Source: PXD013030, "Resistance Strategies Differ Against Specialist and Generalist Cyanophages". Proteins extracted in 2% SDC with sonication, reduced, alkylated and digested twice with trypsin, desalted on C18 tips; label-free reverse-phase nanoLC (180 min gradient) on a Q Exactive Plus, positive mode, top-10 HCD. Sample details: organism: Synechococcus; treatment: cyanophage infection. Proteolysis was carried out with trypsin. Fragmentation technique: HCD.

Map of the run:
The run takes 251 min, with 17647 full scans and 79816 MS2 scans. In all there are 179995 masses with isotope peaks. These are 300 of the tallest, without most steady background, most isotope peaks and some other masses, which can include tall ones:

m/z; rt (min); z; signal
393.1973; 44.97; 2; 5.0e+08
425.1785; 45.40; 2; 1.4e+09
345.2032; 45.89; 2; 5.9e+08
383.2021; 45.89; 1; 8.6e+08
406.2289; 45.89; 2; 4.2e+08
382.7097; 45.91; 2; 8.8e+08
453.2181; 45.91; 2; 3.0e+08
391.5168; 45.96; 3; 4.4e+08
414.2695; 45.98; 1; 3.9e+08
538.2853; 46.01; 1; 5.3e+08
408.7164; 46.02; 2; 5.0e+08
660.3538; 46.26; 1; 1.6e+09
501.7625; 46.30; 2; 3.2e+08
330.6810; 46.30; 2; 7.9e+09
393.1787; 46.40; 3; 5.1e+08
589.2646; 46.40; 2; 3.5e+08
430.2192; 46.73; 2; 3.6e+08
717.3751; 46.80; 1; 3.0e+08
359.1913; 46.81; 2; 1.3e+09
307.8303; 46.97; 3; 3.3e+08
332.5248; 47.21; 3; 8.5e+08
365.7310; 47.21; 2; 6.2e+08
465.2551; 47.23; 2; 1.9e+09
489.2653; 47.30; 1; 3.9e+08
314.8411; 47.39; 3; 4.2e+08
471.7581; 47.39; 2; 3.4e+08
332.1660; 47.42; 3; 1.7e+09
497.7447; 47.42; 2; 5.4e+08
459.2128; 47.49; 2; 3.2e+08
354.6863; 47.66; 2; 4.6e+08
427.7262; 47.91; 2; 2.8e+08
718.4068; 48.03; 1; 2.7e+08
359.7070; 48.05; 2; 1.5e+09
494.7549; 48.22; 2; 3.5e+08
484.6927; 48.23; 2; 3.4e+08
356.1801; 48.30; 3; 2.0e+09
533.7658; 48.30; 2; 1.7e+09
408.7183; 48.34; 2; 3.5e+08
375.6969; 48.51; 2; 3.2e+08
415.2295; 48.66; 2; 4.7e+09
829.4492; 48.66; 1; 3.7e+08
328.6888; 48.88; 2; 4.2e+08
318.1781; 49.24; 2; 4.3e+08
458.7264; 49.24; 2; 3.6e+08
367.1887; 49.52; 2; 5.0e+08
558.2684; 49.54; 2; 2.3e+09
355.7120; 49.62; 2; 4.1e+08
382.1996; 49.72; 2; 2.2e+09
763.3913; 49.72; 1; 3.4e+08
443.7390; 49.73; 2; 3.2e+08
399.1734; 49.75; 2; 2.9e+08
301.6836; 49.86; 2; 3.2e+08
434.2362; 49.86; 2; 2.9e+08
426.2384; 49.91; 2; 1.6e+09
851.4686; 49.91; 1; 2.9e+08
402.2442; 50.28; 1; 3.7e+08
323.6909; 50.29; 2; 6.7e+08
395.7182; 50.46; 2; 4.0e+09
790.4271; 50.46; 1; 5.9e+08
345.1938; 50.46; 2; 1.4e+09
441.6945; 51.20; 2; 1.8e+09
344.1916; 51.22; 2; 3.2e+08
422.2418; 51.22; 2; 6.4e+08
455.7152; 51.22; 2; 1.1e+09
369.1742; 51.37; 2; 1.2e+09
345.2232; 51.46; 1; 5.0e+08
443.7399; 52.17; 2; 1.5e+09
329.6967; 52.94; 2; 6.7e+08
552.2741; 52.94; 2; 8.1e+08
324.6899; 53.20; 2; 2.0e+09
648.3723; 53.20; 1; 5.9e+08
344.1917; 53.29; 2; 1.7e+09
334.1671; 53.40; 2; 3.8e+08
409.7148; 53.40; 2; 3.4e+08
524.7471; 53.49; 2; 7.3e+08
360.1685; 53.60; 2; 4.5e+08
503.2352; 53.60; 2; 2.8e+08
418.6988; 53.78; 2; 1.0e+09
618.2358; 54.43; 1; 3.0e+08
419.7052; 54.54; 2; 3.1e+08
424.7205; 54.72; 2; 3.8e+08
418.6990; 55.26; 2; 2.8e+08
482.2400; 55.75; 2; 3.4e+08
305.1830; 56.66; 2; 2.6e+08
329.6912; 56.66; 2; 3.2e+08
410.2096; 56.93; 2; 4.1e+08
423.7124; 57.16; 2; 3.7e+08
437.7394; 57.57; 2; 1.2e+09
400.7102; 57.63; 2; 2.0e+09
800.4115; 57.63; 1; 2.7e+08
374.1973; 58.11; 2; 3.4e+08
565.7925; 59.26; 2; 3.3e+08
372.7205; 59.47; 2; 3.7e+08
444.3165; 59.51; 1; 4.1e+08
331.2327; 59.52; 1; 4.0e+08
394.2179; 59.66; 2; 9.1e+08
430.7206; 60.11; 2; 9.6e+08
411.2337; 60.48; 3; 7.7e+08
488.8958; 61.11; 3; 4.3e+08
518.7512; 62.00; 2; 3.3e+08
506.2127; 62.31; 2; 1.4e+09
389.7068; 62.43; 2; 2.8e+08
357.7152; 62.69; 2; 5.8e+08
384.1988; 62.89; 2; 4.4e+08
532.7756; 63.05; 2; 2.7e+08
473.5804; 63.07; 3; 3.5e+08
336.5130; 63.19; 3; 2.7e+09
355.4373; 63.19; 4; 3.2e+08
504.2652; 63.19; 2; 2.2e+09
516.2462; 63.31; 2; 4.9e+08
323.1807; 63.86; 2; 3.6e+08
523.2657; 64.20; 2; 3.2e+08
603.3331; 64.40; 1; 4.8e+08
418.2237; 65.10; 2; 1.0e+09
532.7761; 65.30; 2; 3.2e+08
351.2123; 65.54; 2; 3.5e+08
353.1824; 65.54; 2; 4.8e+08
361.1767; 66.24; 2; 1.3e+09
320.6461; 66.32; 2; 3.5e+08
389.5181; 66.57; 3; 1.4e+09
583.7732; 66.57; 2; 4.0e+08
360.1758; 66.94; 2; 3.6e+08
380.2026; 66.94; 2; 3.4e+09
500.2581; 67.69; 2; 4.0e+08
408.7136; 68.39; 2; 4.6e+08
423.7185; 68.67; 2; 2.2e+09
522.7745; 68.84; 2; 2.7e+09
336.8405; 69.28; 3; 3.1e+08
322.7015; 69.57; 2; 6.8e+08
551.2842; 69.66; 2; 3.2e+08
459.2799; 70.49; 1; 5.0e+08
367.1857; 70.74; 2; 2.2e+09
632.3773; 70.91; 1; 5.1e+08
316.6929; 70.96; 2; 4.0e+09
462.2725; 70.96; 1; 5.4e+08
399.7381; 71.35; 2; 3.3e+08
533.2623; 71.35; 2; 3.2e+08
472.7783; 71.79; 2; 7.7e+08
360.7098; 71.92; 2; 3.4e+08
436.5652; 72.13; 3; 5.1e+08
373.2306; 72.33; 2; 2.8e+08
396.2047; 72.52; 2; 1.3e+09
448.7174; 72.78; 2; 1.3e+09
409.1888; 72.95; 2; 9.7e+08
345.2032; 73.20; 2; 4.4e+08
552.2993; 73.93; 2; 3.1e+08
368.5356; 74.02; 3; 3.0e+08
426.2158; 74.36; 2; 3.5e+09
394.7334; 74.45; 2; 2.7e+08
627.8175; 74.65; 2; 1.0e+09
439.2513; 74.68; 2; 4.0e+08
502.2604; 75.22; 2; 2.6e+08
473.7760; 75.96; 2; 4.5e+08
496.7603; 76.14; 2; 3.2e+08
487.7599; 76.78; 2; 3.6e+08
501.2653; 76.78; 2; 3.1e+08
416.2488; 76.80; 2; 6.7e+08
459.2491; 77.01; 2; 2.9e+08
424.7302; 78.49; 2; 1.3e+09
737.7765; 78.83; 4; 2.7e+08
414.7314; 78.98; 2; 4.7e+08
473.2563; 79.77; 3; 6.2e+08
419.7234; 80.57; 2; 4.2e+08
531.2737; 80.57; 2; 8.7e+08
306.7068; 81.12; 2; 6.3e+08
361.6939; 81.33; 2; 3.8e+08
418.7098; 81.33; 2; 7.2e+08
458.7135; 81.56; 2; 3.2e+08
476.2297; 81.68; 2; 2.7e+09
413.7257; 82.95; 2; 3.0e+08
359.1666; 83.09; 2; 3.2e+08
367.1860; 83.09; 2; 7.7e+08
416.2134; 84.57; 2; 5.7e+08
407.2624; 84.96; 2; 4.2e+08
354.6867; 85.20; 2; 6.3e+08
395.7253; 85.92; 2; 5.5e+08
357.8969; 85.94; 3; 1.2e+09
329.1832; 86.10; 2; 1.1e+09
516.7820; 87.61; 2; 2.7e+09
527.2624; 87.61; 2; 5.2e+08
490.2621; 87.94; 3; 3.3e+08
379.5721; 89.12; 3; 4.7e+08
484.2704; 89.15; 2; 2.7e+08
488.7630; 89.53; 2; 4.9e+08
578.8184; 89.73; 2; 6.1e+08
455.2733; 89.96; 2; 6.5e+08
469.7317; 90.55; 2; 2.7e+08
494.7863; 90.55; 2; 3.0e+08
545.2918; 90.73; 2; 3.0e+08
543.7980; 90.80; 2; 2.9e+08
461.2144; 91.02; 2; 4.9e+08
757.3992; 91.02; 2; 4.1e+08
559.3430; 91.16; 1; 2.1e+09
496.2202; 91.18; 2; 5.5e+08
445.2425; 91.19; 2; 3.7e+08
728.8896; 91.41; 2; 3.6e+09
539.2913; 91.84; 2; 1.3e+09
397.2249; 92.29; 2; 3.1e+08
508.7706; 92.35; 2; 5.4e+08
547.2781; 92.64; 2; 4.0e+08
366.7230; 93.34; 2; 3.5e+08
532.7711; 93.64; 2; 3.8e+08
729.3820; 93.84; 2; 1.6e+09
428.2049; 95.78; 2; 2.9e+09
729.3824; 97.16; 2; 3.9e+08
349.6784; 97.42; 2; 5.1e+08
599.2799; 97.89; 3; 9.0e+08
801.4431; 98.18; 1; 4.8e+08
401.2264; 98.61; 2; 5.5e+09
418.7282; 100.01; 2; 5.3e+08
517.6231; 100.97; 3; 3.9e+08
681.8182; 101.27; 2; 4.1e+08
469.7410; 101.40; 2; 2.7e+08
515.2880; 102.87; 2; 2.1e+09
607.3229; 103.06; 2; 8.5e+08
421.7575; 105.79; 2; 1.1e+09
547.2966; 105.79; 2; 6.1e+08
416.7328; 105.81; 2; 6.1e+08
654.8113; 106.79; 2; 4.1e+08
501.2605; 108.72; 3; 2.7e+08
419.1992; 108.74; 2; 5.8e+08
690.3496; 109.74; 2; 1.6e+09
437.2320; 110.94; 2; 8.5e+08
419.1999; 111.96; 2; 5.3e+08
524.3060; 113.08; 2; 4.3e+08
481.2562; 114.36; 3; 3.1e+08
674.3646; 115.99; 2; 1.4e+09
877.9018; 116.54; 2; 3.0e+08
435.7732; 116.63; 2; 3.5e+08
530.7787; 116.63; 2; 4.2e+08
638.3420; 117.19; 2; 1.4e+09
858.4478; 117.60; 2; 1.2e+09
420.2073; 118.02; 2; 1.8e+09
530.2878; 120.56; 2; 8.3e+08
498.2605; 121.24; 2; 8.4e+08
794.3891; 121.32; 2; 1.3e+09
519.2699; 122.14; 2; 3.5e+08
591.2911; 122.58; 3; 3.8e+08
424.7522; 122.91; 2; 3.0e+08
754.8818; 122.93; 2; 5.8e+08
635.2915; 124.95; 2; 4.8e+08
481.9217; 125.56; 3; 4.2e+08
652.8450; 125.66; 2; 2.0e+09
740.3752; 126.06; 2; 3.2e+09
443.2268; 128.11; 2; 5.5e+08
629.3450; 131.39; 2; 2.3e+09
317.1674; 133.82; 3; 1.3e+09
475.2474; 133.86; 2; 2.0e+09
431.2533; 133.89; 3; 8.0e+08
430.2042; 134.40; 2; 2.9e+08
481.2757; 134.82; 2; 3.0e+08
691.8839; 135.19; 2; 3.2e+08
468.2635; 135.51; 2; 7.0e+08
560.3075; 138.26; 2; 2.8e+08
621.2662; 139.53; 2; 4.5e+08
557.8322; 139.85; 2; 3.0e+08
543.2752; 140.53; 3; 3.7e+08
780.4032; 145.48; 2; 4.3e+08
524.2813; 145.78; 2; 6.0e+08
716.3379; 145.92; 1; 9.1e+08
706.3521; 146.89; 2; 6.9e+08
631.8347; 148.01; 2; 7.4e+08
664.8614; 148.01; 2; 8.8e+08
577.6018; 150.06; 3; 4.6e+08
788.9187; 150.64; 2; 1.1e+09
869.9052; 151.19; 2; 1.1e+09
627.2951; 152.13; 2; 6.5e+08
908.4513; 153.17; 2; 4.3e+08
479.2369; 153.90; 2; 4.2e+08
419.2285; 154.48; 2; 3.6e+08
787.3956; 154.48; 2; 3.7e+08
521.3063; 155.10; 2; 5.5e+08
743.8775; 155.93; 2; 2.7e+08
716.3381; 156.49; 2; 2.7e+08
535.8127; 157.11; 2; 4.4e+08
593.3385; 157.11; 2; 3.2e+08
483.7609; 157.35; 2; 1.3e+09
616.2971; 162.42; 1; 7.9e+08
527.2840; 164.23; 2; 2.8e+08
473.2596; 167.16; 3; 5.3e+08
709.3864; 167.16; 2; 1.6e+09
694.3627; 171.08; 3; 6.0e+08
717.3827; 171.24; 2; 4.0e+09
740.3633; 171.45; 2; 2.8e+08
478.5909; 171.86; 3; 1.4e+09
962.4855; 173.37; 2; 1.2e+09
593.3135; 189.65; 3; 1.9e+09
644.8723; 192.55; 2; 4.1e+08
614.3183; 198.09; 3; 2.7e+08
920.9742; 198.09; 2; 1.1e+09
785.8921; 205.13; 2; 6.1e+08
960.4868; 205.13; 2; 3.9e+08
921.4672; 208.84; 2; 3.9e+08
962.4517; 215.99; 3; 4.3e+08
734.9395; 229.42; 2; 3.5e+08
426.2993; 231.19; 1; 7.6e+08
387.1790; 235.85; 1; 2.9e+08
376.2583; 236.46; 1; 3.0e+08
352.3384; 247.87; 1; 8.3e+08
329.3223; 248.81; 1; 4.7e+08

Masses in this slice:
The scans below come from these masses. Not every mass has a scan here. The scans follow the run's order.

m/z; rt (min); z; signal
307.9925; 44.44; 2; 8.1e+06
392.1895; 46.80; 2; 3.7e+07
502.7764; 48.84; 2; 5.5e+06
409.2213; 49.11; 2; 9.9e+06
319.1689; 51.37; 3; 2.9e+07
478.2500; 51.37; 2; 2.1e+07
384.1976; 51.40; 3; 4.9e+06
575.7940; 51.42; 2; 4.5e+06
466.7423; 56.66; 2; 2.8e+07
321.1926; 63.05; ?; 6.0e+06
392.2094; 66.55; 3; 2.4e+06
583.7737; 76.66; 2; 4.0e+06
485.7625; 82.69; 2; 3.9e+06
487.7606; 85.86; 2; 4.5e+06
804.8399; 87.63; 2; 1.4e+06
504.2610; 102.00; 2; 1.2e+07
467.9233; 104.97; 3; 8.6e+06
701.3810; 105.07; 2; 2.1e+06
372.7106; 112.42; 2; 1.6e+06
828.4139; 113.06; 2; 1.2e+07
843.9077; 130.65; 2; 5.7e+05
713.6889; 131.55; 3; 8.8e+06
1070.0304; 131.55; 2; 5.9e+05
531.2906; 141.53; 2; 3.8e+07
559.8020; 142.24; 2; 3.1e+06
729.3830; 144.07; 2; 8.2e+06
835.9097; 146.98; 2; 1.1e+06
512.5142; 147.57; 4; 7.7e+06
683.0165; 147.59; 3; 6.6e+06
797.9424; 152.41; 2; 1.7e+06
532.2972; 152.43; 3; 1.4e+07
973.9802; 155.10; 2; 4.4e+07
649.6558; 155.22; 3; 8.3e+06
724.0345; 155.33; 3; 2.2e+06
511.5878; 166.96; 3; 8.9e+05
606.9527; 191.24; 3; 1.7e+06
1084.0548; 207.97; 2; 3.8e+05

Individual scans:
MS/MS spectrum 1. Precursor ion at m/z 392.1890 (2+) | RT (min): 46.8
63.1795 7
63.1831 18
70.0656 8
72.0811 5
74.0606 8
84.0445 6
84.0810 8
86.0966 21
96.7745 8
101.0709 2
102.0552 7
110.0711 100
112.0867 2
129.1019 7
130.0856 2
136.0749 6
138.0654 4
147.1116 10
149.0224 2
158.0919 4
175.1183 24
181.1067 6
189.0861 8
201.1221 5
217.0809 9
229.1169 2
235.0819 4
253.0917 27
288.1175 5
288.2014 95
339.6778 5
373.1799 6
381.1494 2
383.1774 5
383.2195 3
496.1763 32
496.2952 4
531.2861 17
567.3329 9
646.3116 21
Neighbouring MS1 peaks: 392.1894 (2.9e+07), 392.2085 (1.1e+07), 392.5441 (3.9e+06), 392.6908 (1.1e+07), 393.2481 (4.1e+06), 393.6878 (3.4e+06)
Rank 1: HDGADIR (prob. 99%)
Ions assigned: 110.0711 -> immonium H; 288.2014 -> y2; 496.1763 -> b5; 253.0917 -> b2; 175.1183 -> y1; 86.0966 -> immonium L/I; 646.3116 -> y6; 531.2861 -> y5; 201.1221 -> int. DI-CO; 235.0819 -> b2-H2O; 158.0919 -> y1-NH3; 229.1169 -> int. DI; 381.1494 -> b4; 112.0867 -> immonium R-NH3

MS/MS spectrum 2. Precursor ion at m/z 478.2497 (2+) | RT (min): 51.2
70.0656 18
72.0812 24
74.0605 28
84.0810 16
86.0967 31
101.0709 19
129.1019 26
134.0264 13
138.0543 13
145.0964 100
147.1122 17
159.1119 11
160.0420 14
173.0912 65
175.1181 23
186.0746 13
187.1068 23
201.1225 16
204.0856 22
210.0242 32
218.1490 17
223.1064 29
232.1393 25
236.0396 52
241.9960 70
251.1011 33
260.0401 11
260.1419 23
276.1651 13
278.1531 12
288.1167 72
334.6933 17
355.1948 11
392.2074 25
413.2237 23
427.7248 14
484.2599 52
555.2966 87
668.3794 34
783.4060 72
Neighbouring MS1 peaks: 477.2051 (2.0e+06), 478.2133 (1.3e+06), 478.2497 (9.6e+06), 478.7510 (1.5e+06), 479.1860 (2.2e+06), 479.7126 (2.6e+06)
Rank 1: TADLAAHTR (prob. 99%)
Ions assigned: 145.0964 -> a2; 555.2966 -> y5; 783.4060 -> y7; 288.1167 -> b3; 173.0912 -> b2; 484.2599 -> y4; 668.3794 -> y6; 86.0967 -> immonium L/I; 74.0605 -> a1; 392.2074 -> y7(2+); 413.2237 -> y3; 175.1181 -> y1; 334.6933 -> y6(2+); 427.7248 -> y8(2+); 276.1651 -> y2; 278.1531 -> y5(2+)

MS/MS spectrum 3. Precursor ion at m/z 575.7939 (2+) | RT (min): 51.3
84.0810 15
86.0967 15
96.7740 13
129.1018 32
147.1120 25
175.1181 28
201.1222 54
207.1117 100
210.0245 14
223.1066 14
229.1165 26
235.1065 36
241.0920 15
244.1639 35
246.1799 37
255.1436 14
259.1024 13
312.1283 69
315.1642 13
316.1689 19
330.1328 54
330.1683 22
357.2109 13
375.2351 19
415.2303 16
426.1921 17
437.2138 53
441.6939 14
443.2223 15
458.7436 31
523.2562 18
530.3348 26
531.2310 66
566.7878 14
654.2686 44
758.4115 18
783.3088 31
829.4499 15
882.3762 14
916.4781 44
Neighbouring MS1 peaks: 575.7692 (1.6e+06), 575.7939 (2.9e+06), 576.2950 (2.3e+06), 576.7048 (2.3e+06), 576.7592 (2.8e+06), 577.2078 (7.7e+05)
Rank 1: SFSANNASKPK (prob. 99%)
Ions assigned: 207.1117 -> a2; 916.4781 -> y9; 235.1065 -> b2; 244.1639 -> y2; 129.1018 -> y1-H2O; 458.7436 -> y9(2+); 147.1120 -> y1; 758.4115 -> y7; 415.2303 -> y8(2+); 84.0810 -> immonium K-NH3; 829.4499 -> y8; 566.7878 -> precursor-H2O(2+)

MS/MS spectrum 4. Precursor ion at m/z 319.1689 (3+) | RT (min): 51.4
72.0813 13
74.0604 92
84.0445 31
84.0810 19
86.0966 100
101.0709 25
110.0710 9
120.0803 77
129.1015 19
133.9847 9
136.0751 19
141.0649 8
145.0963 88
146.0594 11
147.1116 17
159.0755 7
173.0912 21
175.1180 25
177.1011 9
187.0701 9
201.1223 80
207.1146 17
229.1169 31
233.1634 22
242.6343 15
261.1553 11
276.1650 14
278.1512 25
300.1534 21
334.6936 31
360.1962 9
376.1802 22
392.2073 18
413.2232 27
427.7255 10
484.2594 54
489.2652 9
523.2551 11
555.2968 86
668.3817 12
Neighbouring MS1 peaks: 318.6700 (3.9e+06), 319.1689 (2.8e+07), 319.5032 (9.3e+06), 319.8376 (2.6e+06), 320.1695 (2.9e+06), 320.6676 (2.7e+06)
The same neutral mass as scan 2, at another charge and at about the same time. Recurring here: that scan's y3, y4, y5, y5(2+), y6, y6(2+), y7(2+) and y8(2+).
Rank 1: TADLAAHTR (prob. 99%)
Ions assigned: 86.0966 -> immonium L/I; 74.0604 -> a1; 145.0963 -> a2; 555.2968 -> y5; 201.1223 -> int. DL-CO; 484.2594 -> y4; 334.6936 -> y6(2+); 229.1169 -> int. DL; 413.2232 -> y3; 175.1180 -> y1; 278.1512 -> y5(2+); 300.1534 -> int. ADL; 173.0912 -> b2; 392.2073 -> y7(2+); 207.1146 -> y3(2+); 242.6343 -> y4(2+); 276.1650 -> y2; 668.3817 -> y6; 427.7255 -> y8(2+); 187.0701 -> int. AD; 110.0710 -> immonium H; 159.0755 -> int. AD-CO

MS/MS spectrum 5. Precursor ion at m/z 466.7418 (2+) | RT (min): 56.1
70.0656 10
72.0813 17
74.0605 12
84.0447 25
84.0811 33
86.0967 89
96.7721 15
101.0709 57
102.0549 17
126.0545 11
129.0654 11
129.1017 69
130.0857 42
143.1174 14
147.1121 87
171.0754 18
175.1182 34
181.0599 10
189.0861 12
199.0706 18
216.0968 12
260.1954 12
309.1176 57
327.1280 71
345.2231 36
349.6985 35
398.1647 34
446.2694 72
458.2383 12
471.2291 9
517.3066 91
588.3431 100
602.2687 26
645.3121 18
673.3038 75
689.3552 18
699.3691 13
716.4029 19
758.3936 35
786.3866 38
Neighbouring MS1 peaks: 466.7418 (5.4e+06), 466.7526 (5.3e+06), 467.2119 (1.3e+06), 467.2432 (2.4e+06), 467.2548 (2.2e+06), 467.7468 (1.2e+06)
Rank 1: ESQAATGLR (prob. 99%)
Ions assigned: 588.3431 -> y6; 517.3066 -> y5; 86.0967 -> immonium L/I; 446.2694 -> y4; 327.1280 -> b3-H2O; 101.0709 -> immonium Q; 345.2231 -> y3; 349.6985 -> y7-H2O(2+); 398.1647 -> b4-H2O; 175.1182 -> y1; 84.0447 -> immonium E-H2O; 716.4029 -> y7; 199.0706 -> b2-H2O; 102.0549 -> a1; 699.3691 -> y7-NH3; 216.0968 -> int. SQ; 189.0861 -> a2; 74.0605 -> immonium T
Probably co-isolated: RQEGMALK, charge 2, m/z 466.75; its peaks: 147.1121 -> y1; 260.1954 -> y2; 471.2291 -> b4; 602.2687 -> b5; 673.3038 -> b6; 786.3866 -> b7

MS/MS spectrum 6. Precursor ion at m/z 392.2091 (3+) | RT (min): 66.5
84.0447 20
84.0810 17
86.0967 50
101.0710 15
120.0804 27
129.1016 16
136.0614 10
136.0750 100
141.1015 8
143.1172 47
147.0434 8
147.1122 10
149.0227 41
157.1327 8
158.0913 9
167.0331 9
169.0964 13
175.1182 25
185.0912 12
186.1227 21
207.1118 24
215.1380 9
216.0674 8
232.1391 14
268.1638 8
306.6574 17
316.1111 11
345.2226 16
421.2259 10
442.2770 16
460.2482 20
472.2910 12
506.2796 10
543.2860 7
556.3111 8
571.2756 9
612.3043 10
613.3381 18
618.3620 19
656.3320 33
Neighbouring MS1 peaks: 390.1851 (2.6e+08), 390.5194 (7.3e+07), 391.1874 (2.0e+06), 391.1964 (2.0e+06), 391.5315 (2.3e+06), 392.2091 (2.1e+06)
Rank 1: YAVK(cam)PSEAPR (prob. 40%) or something else (prob. 60%)
Ions assigned: 136.0750 -> immonium Y; 656.3320 -> y6; 175.1182 -> y1; 207.1118 -> a2; 84.0447 -> immonium E-H2O; 506.2796 -> y9(2+); 421.2259 -> y7(2+); 158.0913 -> y1-NH3

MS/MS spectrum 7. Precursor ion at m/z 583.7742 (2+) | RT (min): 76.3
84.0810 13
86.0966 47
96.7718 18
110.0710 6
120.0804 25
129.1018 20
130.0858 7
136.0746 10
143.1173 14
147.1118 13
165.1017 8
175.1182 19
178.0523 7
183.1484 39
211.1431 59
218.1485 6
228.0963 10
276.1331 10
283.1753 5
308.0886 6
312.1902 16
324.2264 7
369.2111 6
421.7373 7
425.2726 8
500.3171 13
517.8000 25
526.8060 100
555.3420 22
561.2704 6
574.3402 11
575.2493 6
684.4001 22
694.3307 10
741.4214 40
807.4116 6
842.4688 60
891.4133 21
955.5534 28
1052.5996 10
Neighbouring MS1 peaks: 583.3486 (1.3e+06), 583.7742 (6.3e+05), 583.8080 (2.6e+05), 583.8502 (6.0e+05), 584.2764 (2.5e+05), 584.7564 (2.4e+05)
Rank 1: FQSDAAVSADR (prob. 60%) or something else (prob. 40%)
Ions assigned: 120.0804 -> immonium F; 891.4133 -> y9; 175.1182 -> y1; 276.1331 -> b2

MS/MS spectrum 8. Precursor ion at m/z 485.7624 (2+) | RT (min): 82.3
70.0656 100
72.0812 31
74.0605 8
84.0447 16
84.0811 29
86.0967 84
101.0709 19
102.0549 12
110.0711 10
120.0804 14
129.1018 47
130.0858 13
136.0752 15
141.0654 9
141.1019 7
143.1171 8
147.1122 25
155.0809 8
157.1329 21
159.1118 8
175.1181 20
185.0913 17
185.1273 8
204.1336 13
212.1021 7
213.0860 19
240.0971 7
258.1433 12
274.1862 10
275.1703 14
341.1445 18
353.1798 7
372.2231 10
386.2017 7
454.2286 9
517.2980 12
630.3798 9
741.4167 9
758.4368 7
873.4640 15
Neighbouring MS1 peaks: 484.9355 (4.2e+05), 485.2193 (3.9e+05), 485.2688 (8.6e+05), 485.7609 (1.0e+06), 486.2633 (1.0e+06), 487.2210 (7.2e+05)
Rank 1: PDQLLEQK (prob. 99%)
Ions assigned: 70.0656 -> immonium P; 86.0967 -> immonium L/I; 129.1018 -> y1-H2O; 84.0811 -> immonium K-NH3; 147.1122 -> y1; 213.0860 -> b2; 101.0709 -> immonium Q; 341.1445 -> b3; 185.0913 -> a2; 84.0447 -> immonium E-H2O; 873.4640 -> y7; 275.1703 -> y2; 130.0858 -> y1-NH3; 517.2980 -> y4; 102.0549 -> immonium E; 258.1433 -> y2-NH3; 630.3798 -> y5; 741.4167 -> y6-NH3; 454.2286 -> b4; 758.4368 -> y6; 386.2017 -> y3-H2O

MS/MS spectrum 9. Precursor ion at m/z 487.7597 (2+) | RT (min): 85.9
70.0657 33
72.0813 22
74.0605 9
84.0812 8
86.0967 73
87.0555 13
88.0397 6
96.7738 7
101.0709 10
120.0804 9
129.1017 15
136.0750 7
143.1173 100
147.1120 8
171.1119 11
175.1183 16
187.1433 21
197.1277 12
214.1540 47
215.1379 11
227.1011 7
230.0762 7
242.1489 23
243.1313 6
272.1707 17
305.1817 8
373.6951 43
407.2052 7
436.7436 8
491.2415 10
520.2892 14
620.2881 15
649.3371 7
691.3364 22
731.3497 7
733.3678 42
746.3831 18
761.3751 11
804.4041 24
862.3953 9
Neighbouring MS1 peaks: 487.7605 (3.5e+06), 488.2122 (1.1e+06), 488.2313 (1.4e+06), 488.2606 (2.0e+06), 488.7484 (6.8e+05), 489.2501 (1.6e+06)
Rank 1: (cam)-LALEADSAK (prob. 85%) or something else (prob. 15%)
Ions assigned: 143.1173 -> a1; 86.0967 -> immonium L/I; 214.1540 -> a2; 733.3678 -> y7; 804.4041 -> y8; 242.1489 -> b2; 129.1017 -> y1-H2O; 620.2881 -> y6; 215.1379 -> int. LE-CO; 171.1119 -> b1; 491.2415 -> y5; 147.1120 -> y1; 84.0812 -> immonium K-NH3; 305.1817 -> y3; 88.0397 -> immonium D; 243.1313 -> int. LE

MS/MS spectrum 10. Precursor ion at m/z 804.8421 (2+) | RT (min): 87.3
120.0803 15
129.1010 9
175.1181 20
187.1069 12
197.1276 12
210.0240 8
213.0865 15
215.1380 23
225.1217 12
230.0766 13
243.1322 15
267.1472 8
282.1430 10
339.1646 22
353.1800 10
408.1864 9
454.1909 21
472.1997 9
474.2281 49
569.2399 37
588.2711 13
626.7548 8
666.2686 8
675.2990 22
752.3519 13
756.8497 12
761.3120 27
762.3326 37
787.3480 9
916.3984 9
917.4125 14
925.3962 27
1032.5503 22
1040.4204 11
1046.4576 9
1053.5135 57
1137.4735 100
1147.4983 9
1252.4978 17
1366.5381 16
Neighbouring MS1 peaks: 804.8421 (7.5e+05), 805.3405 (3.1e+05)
Rank 1: ELNDPDYSSNPSDR (prob. 99%)
Ions assigned: 1137.4735 -> y10; 474.2281 -> y4; 569.2399 -> y10(2+); 762.3326 -> y7; 925.3962 -> y8; 215.1380 -> a2; 675.2990 -> y6; 339.1646 -> b3-H2O; 454.1909 -> b4-H2O; 175.1181 -> y1; 1252.4978 -> y11; 1366.5381 -> y12; 243.1322 -> b2; 213.0865 -> int. DP; 230.0766 -> int. ND; 588.2711 -> y5; 225.1217 -> b2-H2O; 1040.4204 -> y9; 472.1997 -> b4; 626.7548 -> y11(2+); 666.2686 -> b6-H2O

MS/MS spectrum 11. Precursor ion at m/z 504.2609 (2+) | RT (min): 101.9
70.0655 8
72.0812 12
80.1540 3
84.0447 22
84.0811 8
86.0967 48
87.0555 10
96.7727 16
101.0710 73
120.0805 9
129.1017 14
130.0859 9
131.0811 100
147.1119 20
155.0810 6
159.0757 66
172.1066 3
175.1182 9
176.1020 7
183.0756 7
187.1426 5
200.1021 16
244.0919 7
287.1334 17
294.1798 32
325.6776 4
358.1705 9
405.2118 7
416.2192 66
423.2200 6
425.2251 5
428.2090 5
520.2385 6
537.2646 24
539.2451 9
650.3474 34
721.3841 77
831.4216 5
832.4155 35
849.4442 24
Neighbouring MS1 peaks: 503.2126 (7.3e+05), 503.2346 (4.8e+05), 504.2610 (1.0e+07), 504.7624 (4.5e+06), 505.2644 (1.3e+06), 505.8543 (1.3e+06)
Rank 1: SAQALNEFK (prob. 99%)
Ions assigned: 131.0811 -> a2; 721.3841 -> y6; 101.0710 -> immonium Q; 159.0757 -> b2; 416.2192 -> y7-H2O(2+); 86.0967 -> immonium L/I; 832.4155 -> y7-NH3; 650.3474 -> y5; 294.1798 -> y2; 849.4442 -> y7; 537.2646 -> y4; 84.0447 -> immonium E-H2O; 147.1119 -> y1; 287.1334 -> b3; 200.1021 -> int. AQ; 129.1017 -> y1-H2O; 87.0555 -> immonium N; 120.0805 -> immonium F; 358.1705 -> b4; 130.0859 -> y1-NH3; 84.0811 -> immonium K-NH3; 244.0919 -> int. NE; 405.2118 -> y3-H2O; 520.2385 -> y4-NH3; 423.2200 -> y3; 425.2251 -> y7(2+); 428.2090 -> int. ALNE; 325.6776 -> y5(2+); 172.1066 -> int. AQ-CO

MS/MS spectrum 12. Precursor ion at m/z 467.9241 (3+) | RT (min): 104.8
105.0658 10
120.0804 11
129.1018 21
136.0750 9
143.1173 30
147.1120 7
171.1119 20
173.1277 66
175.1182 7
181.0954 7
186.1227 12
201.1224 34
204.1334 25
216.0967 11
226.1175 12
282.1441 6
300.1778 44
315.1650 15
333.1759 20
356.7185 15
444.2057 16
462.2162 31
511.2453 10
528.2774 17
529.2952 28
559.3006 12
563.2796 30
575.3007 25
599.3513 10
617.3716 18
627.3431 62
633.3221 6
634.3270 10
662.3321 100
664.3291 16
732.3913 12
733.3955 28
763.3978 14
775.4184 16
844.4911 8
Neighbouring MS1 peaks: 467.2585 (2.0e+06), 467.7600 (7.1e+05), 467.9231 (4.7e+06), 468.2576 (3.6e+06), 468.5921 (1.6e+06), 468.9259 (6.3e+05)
Rank 1: (cam)-VGKEGVISLEEGK (prob. 55%) or VGK(cam)EGVISLEEGK (prob. 15%) or something else (prob. 30%)
Ions assigned for the leading candidate: 662.3321 -> y6; 173.1277 -> int. IS-CO; 627.3431 -> b6; 201.1224 -> int. IS; 462.2162 -> y4; 204.1334 -> y2; 575.3007 -> y5; 129.1018 -> a1; 333.1759 -> y3; 528.2774 -> b5; 775.4184 -> y7; 444.2057 -> y4-H2O; 315.1650 -> y3-H2O; 186.1227 -> a2; 599.3513 -> a6; 511.2453 -> b5-NH3; 147.1120 -> y1

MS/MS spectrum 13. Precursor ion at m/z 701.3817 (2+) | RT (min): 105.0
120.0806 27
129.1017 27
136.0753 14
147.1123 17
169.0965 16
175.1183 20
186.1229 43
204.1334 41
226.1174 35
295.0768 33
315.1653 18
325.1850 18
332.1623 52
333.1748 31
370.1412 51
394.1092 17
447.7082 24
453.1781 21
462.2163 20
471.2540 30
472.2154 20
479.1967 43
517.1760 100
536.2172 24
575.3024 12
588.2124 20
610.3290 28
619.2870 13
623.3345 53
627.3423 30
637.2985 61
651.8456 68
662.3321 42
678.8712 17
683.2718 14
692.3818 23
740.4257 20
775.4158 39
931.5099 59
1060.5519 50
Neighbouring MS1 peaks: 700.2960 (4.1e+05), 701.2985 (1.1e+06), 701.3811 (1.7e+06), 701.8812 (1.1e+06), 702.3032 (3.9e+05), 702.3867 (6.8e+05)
Rank 1: VGK(cam)EGVISLEEGK (prob. 65%) or (cam)-VGKEGVISLEEGK (prob. 10%) or something else (prob. 25%)
Ions assigned for the leading candidate: 651.8456 -> y12(2+); 931.5099 -> y9; 623.3345 -> y11(2+); 1060.5519 -> y10; 186.1229 -> y2-H2O; 662.3321 -> y6; 204.1334 -> y2; 775.4158 -> y7; 333.1748 -> y3; 627.3423 -> b6; 471.2540 -> b4; 129.1017 -> a2; 740.4257 -> b7; 462.2163 -> y4; 325.1850 -> b3-NH3; 315.1653 -> y3-H2O; 147.1123 -> y1; 575.3024 -> y5

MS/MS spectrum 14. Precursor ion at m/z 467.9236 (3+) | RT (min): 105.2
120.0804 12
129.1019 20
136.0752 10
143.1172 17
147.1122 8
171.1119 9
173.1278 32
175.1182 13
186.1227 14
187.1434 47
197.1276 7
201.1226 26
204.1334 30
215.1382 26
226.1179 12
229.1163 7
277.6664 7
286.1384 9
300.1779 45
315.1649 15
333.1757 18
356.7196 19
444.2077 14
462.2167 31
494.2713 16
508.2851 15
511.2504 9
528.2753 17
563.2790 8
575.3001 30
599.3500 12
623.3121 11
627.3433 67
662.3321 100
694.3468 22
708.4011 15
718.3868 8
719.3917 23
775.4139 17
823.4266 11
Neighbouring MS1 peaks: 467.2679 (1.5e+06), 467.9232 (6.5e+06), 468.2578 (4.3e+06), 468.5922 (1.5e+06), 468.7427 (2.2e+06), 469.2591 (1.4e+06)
Rank 1: (cam)-VGKEGVISLEEGK (prob. 55%) or VGK(cam)EGVISLEEGK (prob. 10%) or something else (prob. 35%)
Ions assigned for the leading candidate: 662.3321 -> y6; 627.3433 -> b6; 173.1278 -> int. IS-CO; 462.2167 -> y4; 204.1334 -> y2; 575.3001 -> y5; 201.1226 -> int. IS; 129.1019 -> a1; 333.1757 -> y3; 528.2753 -> b5; 775.4139 -> y7; 315.1649 -> y3-H2O; 186.1227 -> a2; 444.2077 -> y4-H2O; 599.3500 -> a6; 511.2504 -> b5-NH3; 286.1384 -> int. EGV; 147.1122 -> y1

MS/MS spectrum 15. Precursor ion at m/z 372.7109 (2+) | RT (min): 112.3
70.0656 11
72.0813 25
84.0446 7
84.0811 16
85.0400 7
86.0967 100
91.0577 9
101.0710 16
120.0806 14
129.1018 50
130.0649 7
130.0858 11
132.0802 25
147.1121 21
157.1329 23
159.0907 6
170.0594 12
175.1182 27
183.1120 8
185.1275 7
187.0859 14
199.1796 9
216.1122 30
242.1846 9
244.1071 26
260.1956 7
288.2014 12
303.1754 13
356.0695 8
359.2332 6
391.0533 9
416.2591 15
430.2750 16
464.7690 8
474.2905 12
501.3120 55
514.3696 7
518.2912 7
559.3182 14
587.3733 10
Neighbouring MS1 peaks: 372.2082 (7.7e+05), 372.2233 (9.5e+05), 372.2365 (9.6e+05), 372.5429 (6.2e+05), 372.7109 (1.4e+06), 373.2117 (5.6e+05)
Rank 1: GWAAIAR (prob. 95%)
Ions assigned: 86.0967 -> immonium L/I; 501.3120 -> y5; 216.1122 -> a2; 175.1182 -> y1; 244.1071 -> b2; 430.2750 -> y4; 159.0907 -> immonium W

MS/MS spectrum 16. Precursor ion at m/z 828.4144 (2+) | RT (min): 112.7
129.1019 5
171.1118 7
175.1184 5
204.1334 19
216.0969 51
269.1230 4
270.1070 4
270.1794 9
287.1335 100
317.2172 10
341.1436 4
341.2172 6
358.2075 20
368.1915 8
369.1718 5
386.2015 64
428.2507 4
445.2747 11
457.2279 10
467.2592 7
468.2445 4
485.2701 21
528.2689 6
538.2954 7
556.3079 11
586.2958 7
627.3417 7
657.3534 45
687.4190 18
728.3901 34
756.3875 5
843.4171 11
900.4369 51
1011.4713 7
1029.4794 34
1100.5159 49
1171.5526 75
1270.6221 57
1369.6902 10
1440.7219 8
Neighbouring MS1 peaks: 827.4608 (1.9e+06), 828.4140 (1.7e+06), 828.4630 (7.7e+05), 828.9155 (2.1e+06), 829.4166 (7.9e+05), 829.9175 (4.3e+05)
Rank 1: SQAVVAAEGDAPDQLGK (prob. 99%)
Ions assigned: 287.1335 -> b3; 1171.5526 -> y12; 386.2015 -> b4; 1270.6221 -> y13; 216.0969 -> b2; 900.4369 -> y9; 1100.5159 -> y11; 657.3534 -> y6; 728.3901 -> y7; 1029.4794 -> y10; 485.2701 -> b5; 358.2075 -> a4; 204.1334 -> y2; 445.2747 -> y4; 843.4171 -> y8; 556.3079 -> b6; 1369.6902 -> y14; 317.2172 -> y3; 270.1794 -> int. AVV; 368.1915 -> b4-H2O; 1440.7219 -> y15; 627.3417 -> b7; 1011.4713 -> y10-H2O; 538.2954 -> b6-H2O; 171.1118 -> int. AV; 467.2592 -> b5-H2O; 341.2172 -> int. AVVA; 129.1019 -> y1-H2O; 369.1718 -> b4-NH3; 756.3875 -> b8; 428.2507 -> y4-NH3; 269.1230 -> b3-H2O; 341.1436 -> int. PDQ; 468.2445 -> b5-NH3; 270.1070 -> b3-NH3

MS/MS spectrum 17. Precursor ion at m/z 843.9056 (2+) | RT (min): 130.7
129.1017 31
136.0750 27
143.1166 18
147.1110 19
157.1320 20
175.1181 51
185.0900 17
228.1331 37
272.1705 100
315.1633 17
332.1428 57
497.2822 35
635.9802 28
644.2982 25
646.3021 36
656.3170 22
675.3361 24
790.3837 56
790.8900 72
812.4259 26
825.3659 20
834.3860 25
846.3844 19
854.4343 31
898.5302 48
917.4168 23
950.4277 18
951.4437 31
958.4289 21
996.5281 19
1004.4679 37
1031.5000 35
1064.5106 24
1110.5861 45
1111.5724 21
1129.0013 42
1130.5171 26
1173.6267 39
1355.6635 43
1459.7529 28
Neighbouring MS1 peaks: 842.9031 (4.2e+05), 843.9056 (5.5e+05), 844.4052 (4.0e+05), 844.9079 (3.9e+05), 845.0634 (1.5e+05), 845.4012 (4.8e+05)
Rank 1: SM(ox)DQVNALRPLNPSE (prob. 50%) or something else (prob. 50%)
Ions assigned: 332.1428 -> y3; 1110.5861 -> y10; 1355.6635 -> b12; 1031.5000 -> b9; 812.4259 -> y7; 656.3170 -> y6; 996.5281 -> y9

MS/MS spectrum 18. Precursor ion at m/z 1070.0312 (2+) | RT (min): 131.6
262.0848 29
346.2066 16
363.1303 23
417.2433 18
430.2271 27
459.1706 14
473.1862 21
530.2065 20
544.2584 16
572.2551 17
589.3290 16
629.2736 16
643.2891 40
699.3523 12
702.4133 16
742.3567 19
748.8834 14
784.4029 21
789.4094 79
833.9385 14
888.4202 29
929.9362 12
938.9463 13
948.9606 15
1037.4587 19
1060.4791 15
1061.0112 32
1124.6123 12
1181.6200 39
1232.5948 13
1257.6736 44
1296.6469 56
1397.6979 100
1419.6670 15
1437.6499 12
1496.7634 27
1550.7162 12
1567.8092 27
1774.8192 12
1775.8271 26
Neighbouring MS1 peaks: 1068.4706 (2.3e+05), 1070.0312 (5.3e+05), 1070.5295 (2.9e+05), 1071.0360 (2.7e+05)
Rank 1: IEDDVAVTN(deam)GGHEVLTAAAQK (prob. 99%)
Ions assigned: 1397.6979 -> y14; 1296.6469 -> y13; 643.2891 -> b6; 1181.6200 -> y12; 1061.0112 -> precursor-H2O(2+); 888.4202 -> b18-H2O(2+); 1496.7634 -> y15; 1567.8092 -> y16; 1775.8271 -> b18-H2O; 473.1862 -> b4; 784.4029 -> y16(2+); 742.3567 -> b7; 417.2433 -> y4; 572.2551 -> b5; 589.3290 -> y6; 346.2066 -> y3; 702.4133 -> y7; 544.2584 -> a5; 948.9606 -> y19(2+); 459.1706 -> int. EDDV; 748.8834 -> y15(2+); 833.9385 -> y17(2+); 699.3523 -> y14(2+); 1124.6123 -> y11; 1550.7162 -> b15; 1437.6499 -> b14

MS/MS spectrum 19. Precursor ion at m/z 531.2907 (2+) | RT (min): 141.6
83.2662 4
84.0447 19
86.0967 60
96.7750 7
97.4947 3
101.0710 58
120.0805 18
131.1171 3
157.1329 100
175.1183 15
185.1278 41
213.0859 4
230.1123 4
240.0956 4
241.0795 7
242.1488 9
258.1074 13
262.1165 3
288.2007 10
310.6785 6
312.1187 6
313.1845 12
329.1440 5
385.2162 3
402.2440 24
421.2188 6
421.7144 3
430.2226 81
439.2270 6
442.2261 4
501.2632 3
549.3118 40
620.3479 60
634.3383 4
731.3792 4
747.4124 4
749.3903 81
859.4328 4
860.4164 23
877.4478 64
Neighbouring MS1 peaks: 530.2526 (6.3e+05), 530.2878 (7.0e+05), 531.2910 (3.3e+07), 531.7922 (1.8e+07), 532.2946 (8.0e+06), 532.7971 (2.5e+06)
Rank 1: ALQEAFNLR (prob. 99%)
Ions assigned: 157.1329 -> a2; 749.3903 -> y6; 430.2226 -> y7-H2O(2+); 877.4478 -> y7; 620.3479 -> y5; 86.0967 -> immonium L/I; 101.0710 -> immonium Q; 185.1278 -> b2; 549.3118 -> y4; 402.2440 -> y3; 860.4164 -> y7-NH3; 84.0447 -> immonium E-H2O; 120.0805 -> immonium F; 175.1183 -> y1; 258.1074 -> int. QE; 313.1845 -> b3; 288.2007 -> y2; 242.1488 -> int. LQ; 310.6785 -> y5(2+); 439.2270 -> y7(2+); 329.1440 -> int. QEA; 731.3792 -> y6-H2O; 859.4328 -> y7-H2O; 240.0956 -> int. QE-H2O; 230.1123 -> int. QE-CO; 442.2261 -> b4; 385.2162 -> y3-NH3; 262.1165 -> int. FN

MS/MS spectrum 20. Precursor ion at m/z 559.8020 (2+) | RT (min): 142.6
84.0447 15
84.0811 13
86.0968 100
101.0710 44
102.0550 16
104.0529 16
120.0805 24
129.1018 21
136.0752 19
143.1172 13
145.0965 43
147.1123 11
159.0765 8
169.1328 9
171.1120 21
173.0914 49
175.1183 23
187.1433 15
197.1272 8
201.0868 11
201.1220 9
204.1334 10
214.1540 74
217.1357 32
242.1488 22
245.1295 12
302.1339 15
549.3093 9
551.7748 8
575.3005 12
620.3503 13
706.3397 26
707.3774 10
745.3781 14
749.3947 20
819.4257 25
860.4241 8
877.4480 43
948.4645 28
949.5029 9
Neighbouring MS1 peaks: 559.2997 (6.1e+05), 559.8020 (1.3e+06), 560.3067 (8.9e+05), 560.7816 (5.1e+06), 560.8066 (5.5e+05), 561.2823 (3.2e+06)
Compared with scan 19, this peptide measures about 57.02 Da heavier. Shared peaks include that scan's y1, y4, y5, y6 and y7. Shifted by that mass: that scan's b2 to 242.1488.
Rank 1: (cam)-ALQEAFNLR (prob. 60%) or something else (prob. 40%)
Ions assigned: 86.0968 -> immonium L/I; 214.1540 -> a2; 173.0914 -> int. EA-CO; 101.0710 -> a1; 877.4480 -> y7; 120.0805 -> immonium F; 175.1183 -> y1; 242.1488 -> b2; 749.3947 -> y6; 102.0550 -> immonium E; 84.0447 -> immonium E-H2O; 620.3503 -> y5; 201.0868 -> int. EA; 549.3093 -> y4; 860.4241 -> y7-NH3

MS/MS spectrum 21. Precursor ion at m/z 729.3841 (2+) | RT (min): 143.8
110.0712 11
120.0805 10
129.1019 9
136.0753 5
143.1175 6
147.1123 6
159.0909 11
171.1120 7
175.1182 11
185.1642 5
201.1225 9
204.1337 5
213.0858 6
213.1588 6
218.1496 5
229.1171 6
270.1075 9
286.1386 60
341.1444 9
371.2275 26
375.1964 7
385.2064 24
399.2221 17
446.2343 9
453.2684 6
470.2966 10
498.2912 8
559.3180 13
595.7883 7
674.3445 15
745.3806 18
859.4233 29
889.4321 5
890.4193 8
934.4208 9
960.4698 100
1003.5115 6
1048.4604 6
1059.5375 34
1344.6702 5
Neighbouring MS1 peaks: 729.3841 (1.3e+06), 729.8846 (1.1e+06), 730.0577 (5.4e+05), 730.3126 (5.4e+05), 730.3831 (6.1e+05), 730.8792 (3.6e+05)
Rank 1: IGDLVTNADLAAER (prob. 99%)
Ions assigned: 960.4698 -> y9; 286.1386 -> b3; 1059.5375 -> y10; 859.4233 -> y8; 371.2275 -> a4; 385.2064 -> int. GDLV; 745.3806 -> y7; 399.2221 -> b4; 674.3445 -> y6; 559.3180 -> y5; 175.1182 -> y1; 470.2966 -> a5; 201.1225 -> int. VT; 446.2343 -> y4; 498.2912 -> b5; 171.1120 -> b2; 375.1964 -> y3; 213.1588 -> int. LV; 229.1171 -> int. DL; 143.1175 -> a2; 1344.6702 -> y13; 185.1642 -> int. LV-CO

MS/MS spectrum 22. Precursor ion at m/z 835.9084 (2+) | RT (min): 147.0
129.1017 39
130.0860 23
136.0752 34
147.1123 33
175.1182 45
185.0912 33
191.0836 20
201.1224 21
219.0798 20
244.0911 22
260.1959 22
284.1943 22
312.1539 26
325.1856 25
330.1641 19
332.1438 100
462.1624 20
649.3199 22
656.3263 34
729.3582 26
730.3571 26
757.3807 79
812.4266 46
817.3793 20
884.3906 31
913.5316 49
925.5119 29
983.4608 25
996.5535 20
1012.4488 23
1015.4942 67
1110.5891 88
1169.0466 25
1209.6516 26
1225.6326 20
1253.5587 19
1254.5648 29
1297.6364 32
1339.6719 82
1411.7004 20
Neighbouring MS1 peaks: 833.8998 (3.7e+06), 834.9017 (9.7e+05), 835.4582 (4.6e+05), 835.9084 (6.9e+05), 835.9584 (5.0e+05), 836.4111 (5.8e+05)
Rank 1: SMDQVNALRPLNPSE (prob. 99%)
Ions assigned: 332.1438 -> y3; 1110.5891 -> y10; 1339.6719 -> b12; 1015.4942 -> b9; 812.4266 -> y7; 656.3263 -> y6; 185.0912 -> int. PS; 925.5119 -> y8; 1209.6516 -> y11; 325.1856 -> int. PLN; 244.0911 -> int. DQ; 462.1624 -> b4; 1225.6326 -> b11; 191.0836 -> a2; 996.5535 -> y9; 219.0798 -> b2

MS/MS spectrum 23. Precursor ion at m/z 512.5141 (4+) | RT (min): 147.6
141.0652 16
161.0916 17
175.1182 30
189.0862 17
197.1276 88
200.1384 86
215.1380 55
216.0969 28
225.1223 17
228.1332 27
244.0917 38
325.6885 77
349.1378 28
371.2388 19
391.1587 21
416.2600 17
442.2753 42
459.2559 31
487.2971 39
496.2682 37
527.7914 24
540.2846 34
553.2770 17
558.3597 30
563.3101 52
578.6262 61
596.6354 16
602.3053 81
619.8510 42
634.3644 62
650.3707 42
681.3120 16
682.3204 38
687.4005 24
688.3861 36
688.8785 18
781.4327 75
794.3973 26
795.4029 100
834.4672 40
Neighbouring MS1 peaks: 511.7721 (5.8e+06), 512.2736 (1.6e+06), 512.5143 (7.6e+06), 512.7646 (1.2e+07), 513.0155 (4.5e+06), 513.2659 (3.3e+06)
Rank 1: ELADDQHLASFGIHAAPVR (prob. 99%)
Ions assigned: 197.1276 -> int. PV; 602.3053 -> y17(3+); 325.6885 -> y6(2+); 578.6262 -> y16(3+); 215.1380 -> a2; 563.3101 -> y11(2+); 619.8510 -> y12(2+); 650.3707 -> y6; 442.2753 -> y4; 244.0917 -> int. DQ; 688.3861 -> y13(2+); 540.2846 -> y15(3+); 459.2559 -> y13(3+); 175.1182 -> y1; 216.0969 -> int. DQ-CO; 527.7914 -> y10(2+); 371.2388 -> y3; 225.1223 -> b2-H2O

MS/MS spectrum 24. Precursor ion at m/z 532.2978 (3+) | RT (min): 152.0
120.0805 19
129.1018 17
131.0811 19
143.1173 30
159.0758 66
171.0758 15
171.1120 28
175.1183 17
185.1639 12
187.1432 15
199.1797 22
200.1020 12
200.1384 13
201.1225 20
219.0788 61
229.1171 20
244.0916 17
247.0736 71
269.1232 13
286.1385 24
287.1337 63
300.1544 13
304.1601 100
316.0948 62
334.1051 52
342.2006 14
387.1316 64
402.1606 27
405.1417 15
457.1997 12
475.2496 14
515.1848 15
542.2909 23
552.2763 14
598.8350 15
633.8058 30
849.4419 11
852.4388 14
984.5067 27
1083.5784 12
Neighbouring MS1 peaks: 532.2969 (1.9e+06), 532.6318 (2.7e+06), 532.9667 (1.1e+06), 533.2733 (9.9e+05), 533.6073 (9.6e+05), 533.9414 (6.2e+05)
Rank 1: VADLLVSDVHITANK (prob. 99%)
Ions assigned: 143.1173 -> a2; 171.1120 -> b2; 984.5067 -> y9; 286.1385 -> b3; 542.2909 -> y10(2+); 131.0811 -> y2(2+); 129.1018 -> y1-H2O; 598.8350 -> y11(2+); 1083.5784 -> y10

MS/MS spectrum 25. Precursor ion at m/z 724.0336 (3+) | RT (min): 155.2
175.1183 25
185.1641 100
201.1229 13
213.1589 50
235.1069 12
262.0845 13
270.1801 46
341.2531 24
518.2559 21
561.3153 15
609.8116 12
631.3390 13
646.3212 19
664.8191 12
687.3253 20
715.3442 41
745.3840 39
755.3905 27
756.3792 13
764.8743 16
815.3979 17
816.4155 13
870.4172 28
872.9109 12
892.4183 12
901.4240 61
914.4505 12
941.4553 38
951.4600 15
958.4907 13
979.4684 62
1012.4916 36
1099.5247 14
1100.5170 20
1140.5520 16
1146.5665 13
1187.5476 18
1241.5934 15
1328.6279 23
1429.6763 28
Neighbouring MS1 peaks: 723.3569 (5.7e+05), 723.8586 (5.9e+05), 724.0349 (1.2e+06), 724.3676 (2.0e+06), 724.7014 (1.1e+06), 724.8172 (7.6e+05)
Rank 1: LVGVGDTVTSTQAADGHSWLR (prob. 99%)
Ions assigned: 185.1641 -> a2; 979.4684 -> y19(2+); 901.4240 -> y17(2+); 213.1589 -> b2; 270.1801 -> b3; 715.3442 -> y13(2+); 941.4553 -> y8; 1012.4916 -> y9; 1429.6763 -> y13; 870.4172 -> y7; 755.3905 -> y6; 175.1183 -> y1; 1328.6279 -> y12; 815.3979 -> y15(2+); 1140.5520 -> y10; 764.8743 -> y14(2+); 1241.5934 -> y11; 561.3153 -> y4; 201.1229 -> int. TV; 892.4183 -> y17-H2O(2+); 664.8191 -> y12(2+); 872.9109 -> y16(2+)

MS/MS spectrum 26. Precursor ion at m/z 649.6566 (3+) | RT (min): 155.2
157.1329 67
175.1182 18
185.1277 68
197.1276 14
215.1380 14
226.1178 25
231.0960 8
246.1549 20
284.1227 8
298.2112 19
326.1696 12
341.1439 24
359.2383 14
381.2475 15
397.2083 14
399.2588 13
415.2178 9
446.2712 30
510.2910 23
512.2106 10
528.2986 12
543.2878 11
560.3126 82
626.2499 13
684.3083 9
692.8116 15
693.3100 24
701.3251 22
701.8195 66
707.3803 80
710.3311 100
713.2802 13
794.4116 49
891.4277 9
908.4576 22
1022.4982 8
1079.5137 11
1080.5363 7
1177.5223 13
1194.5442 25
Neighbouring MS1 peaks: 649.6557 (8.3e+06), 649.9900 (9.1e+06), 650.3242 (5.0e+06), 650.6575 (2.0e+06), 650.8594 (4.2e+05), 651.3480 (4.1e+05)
Rank 1: ALLTEPQDGNNSFNSLAR (prob. 99%)
Ions assigned: 710.3311 -> y13(2+); 560.3126 -> y5; 707.3803 -> y6; 185.1277 -> b2; 157.1329 -> a2; 701.8195 -> y13-NH3(2+); 794.4116 -> y7; 446.2712 -> y4; 226.1178 -> int. PQ; 1194.5442 -> y11; 341.1439 -> int. PQD; 510.2910 -> b5-H2O; 908.4576 -> y8; 701.3251 -> y13-H2O(2+); 246.1549 -> y2; 298.2112 -> b3; 175.1182 -> y1; 381.2475 -> b4-H2O; 197.1276 -> int. LT-H2O; 359.2383 -> y3; 215.1380 -> int. LT; 1177.5223 -> y11-NH3; 399.2588 -> b4; 626.2499 -> int. PQDGNN; 528.2986 -> b5; 1079.5137 -> y10; 543.2878 -> y5-NH3; 512.2106 -> int. PQDGN; 891.4277 -> y8-NH3; 1022.4982 -> y9; 231.0960 -> int. TE

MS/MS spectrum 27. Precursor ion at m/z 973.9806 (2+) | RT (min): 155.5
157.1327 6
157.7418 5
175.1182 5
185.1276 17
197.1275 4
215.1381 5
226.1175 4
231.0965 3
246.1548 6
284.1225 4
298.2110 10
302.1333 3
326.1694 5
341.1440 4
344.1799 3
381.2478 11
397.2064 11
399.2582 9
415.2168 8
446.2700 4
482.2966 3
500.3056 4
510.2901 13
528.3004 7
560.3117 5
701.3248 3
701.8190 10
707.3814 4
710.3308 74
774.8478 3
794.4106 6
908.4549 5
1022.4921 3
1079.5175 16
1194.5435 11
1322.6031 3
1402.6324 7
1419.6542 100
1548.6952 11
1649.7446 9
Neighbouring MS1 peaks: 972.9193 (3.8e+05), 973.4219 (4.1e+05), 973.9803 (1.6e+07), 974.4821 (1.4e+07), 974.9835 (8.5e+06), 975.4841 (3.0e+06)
The same neutral mass as scan 26, in a different charge state and at about the same time. The peaks in common include that scan's y5, y6, y7, y8, y9, y10, y11 and y13(2+).
Rank 1: ALLTEPQDGNNSFNSLAR (prob. 99%)
Ions assigned: 1419.6542 -> y13; 710.3308 -> y13(2+); 185.1276 -> b2; 1079.5175 -> y10; 510.2901 -> b5-H2O; 381.2478 -> b4-H2O; 1548.6952 -> y14; 1194.5435 -> y11; 298.2110 -> b3; 701.8190 -> y13-NH3(2+); 1649.7446 -> y15; 399.2582 -> b4; 528.3004 -> b5; 1402.6324 -> y13-NH3; 794.4106 -> y7; 246.1548 -> y2; 157.1327 -> a2; 908.4549 -> y8; 560.3117 -> y5; 175.1182 -> y1; 326.1694 -> int. LTE-H2O; 215.1381 -> int. LT; 341.1440 -> int. PQD; 226.1175 -> int. PQ; 197.1275 -> int. LT-H2O; 446.2700 -> y4; 707.3814 -> y6; 500.3056 -> a5; 1322.6031 -> y12; 1022.4921 -> y9; 701.3248 -> y13-H2O(2+); 344.1799 -> int. LTE; 774.8478 -> y14(2+); 231.0965 -> int. TE

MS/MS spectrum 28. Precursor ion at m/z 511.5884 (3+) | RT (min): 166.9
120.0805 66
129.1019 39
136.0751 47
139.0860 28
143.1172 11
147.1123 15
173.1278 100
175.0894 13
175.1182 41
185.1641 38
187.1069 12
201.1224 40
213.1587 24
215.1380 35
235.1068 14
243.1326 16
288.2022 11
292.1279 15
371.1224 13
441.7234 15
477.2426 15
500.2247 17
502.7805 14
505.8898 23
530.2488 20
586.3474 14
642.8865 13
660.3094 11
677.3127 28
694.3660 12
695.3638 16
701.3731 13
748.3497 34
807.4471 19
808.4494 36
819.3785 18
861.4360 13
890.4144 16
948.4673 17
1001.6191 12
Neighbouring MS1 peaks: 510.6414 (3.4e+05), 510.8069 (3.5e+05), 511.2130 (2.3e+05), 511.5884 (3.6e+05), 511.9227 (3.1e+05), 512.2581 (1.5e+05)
Rank 1: LEGDVASLAFSMHR (prob. 99%)
Ions assigned: 120.0805 -> immonium F; 175.1182 -> y1; 215.1380 -> a2; 748.3497 -> y6; 677.3127 -> y5; 530.2488 -> y4; 948.4673 -> y8; 243.1326 -> b2; 861.4360 -> y7

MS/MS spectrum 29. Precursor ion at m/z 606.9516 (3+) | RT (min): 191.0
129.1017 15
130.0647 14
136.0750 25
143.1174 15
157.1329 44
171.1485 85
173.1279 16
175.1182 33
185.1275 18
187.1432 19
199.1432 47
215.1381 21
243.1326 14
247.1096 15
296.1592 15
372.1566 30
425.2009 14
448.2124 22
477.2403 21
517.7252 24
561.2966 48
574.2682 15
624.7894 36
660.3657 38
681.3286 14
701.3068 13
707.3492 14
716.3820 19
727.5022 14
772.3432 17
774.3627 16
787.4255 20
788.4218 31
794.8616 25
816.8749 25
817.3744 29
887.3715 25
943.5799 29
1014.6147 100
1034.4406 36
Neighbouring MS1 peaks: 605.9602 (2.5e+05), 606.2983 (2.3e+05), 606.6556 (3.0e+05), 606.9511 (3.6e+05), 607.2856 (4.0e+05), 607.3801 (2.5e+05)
Rank 1: N(deam)GVDAITLFDASAHAC(cam)R (prob. 95%)
Ions assigned: 1034.4406 -> y9; 624.7894 -> y11(2+); 175.1182 -> y1; 887.3715 -> y8; 517.7252 -> y9(2+); 772.3432 -> y7; 774.3627 -> y14(2+); 574.2682 -> y10(2+); 681.3286 -> y12(2+); 701.3068 -> y6

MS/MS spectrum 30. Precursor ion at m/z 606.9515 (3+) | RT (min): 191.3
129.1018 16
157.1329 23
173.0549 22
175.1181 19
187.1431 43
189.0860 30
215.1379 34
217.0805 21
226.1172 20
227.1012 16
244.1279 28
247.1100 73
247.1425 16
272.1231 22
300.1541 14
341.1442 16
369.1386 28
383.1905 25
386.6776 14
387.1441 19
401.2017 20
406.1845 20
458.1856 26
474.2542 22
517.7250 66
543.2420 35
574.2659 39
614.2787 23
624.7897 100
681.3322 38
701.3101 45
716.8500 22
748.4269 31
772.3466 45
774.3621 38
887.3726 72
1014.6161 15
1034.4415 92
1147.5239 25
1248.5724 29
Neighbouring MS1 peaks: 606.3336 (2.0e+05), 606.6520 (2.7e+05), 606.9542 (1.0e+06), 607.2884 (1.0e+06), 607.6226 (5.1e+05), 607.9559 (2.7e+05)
Same precursor as scan 29 and at about the same time. Recurring here: that scan's y7, y8, y9, y9(2+), y10(2+), y11(2+), y12(2+) and y14(2+).
Rank 1: N(deam)GVDAITLFDASAHAC(cam)R (prob. 98%)
Ions assigned: 624.7897 -> y11(2+); 1034.4415 -> y9; 887.3726 -> y8; 517.7250 -> y9(2+); 701.3101 -> y6; 772.3466 -> y7; 187.1431 -> int. IT-CO; 574.2659 -> y10(2+); 774.3621 -> y14(2+); 681.3322 -> y12(2+); 543.2420 -> y4; 215.1379 -> int. IT; 1248.5724 -> y11; 369.1386 -> b4-H2O; 244.1279 -> a3; 458.1856 -> b5; 1147.5239 -> y10; 614.2787 -> y5; 272.1231 -> b3; 716.8500 -> y13(2+); 173.0549 -> b2; 401.2017 -> int. DAIT; 406.1845 -> y3; 175.1181 -> y1; 300.1541 -> int. DAI; 386.6776 -> y7(2+)

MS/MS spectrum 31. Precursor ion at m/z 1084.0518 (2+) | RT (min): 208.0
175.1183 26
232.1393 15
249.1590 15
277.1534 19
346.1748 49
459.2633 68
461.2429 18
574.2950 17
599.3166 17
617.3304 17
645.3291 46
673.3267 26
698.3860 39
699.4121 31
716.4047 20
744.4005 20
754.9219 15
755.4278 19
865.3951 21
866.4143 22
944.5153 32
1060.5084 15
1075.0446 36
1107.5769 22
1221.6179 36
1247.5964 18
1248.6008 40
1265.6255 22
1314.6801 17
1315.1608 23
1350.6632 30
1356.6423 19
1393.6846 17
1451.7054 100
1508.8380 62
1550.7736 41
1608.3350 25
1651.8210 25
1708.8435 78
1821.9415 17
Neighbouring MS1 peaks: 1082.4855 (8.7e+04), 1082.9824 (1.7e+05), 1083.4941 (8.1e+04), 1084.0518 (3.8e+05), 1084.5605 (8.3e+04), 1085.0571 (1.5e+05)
Rank 1: TPFLGTVTENYSLVADGGIGR (prob. 99%)
Ions assigned: 1451.7054 -> y14; 1708.8435 -> b16; 459.2633 -> b4; 346.1748 -> b3; 645.3291 -> y7; 1550.7736 -> y15; 698.3860 -> b7-H2O; 1075.0446 -> precursor-H2O(2+); 1221.6179 -> y12; 944.5153 -> y10; 1350.6632 -> y13; 175.1183 -> y1; 1651.8210 -> y16; 1107.5769 -> y11; 744.4005 -> y8; 716.4047 -> b7; 574.2950 -> y6; 599.3166 -> b6-H2O; 617.3304 -> b6; 1821.9415 -> y18; 232.1393 -> y2

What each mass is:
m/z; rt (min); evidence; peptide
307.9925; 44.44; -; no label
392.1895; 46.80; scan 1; HDGADIR
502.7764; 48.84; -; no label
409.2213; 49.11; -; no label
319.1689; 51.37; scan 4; TADLAAHTR
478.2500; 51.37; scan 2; TADLAAHTR
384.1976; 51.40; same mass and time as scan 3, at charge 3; SFSANNASKPK
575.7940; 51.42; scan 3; SFSANNASKPK
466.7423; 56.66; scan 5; ESQAATGLR
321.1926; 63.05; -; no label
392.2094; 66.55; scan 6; YAVK(cam)PSEAPR (only a guess)
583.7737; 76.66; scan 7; FQSDAAVSADR (uncertain)
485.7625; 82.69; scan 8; PDQLLEQK
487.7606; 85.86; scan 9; (cam)-LALEADSAK
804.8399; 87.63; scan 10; ELNDPDYSSNPSDR
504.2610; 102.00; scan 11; SAQALNEFK
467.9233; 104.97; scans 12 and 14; (cam)-VGKEGVISLEEGK (uncertain)
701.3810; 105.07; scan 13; VGK(cam)EGVISLEEGK (uncertain)
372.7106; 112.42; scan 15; GWAAIAR
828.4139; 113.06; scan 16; SQAVVAAEGDAPDQLGK
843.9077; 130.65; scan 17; SM(ox)DQVNALRPLNPSE (uncertain)
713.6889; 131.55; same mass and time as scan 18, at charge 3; IEDDVAVTN(deam)GGHEVLTAAAQK
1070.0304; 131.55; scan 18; IEDDVAVTN(deam)GGHEVLTAAAQK
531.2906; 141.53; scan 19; ALQEAFNLR
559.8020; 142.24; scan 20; (cam)-ALQEAFNLR (uncertain)
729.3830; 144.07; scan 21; IGDLVTNADLAAER
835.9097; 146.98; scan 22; SMDQVNALRPLNPSE
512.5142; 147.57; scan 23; ELADDQHLASFGIHAAPVR
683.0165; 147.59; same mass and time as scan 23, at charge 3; ELADDQHLASFGIHAAPVR
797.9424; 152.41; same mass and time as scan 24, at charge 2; VADLLVSDVHITANK
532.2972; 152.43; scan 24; VADLLVSDVHITANK
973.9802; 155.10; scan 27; ALLTEPQDGNNSFNSLAR
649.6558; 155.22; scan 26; ALLTEPQDGNNSFNSLAR
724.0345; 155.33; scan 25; LVGVGDTVTSTQAADGHSWLR
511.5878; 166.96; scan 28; LEGDVASLAFSMHR
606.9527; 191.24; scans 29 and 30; N(deam)GVDAITLFDASAHAC(cam)R
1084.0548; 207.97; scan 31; TPFLGTVTENYSLVADGGIGR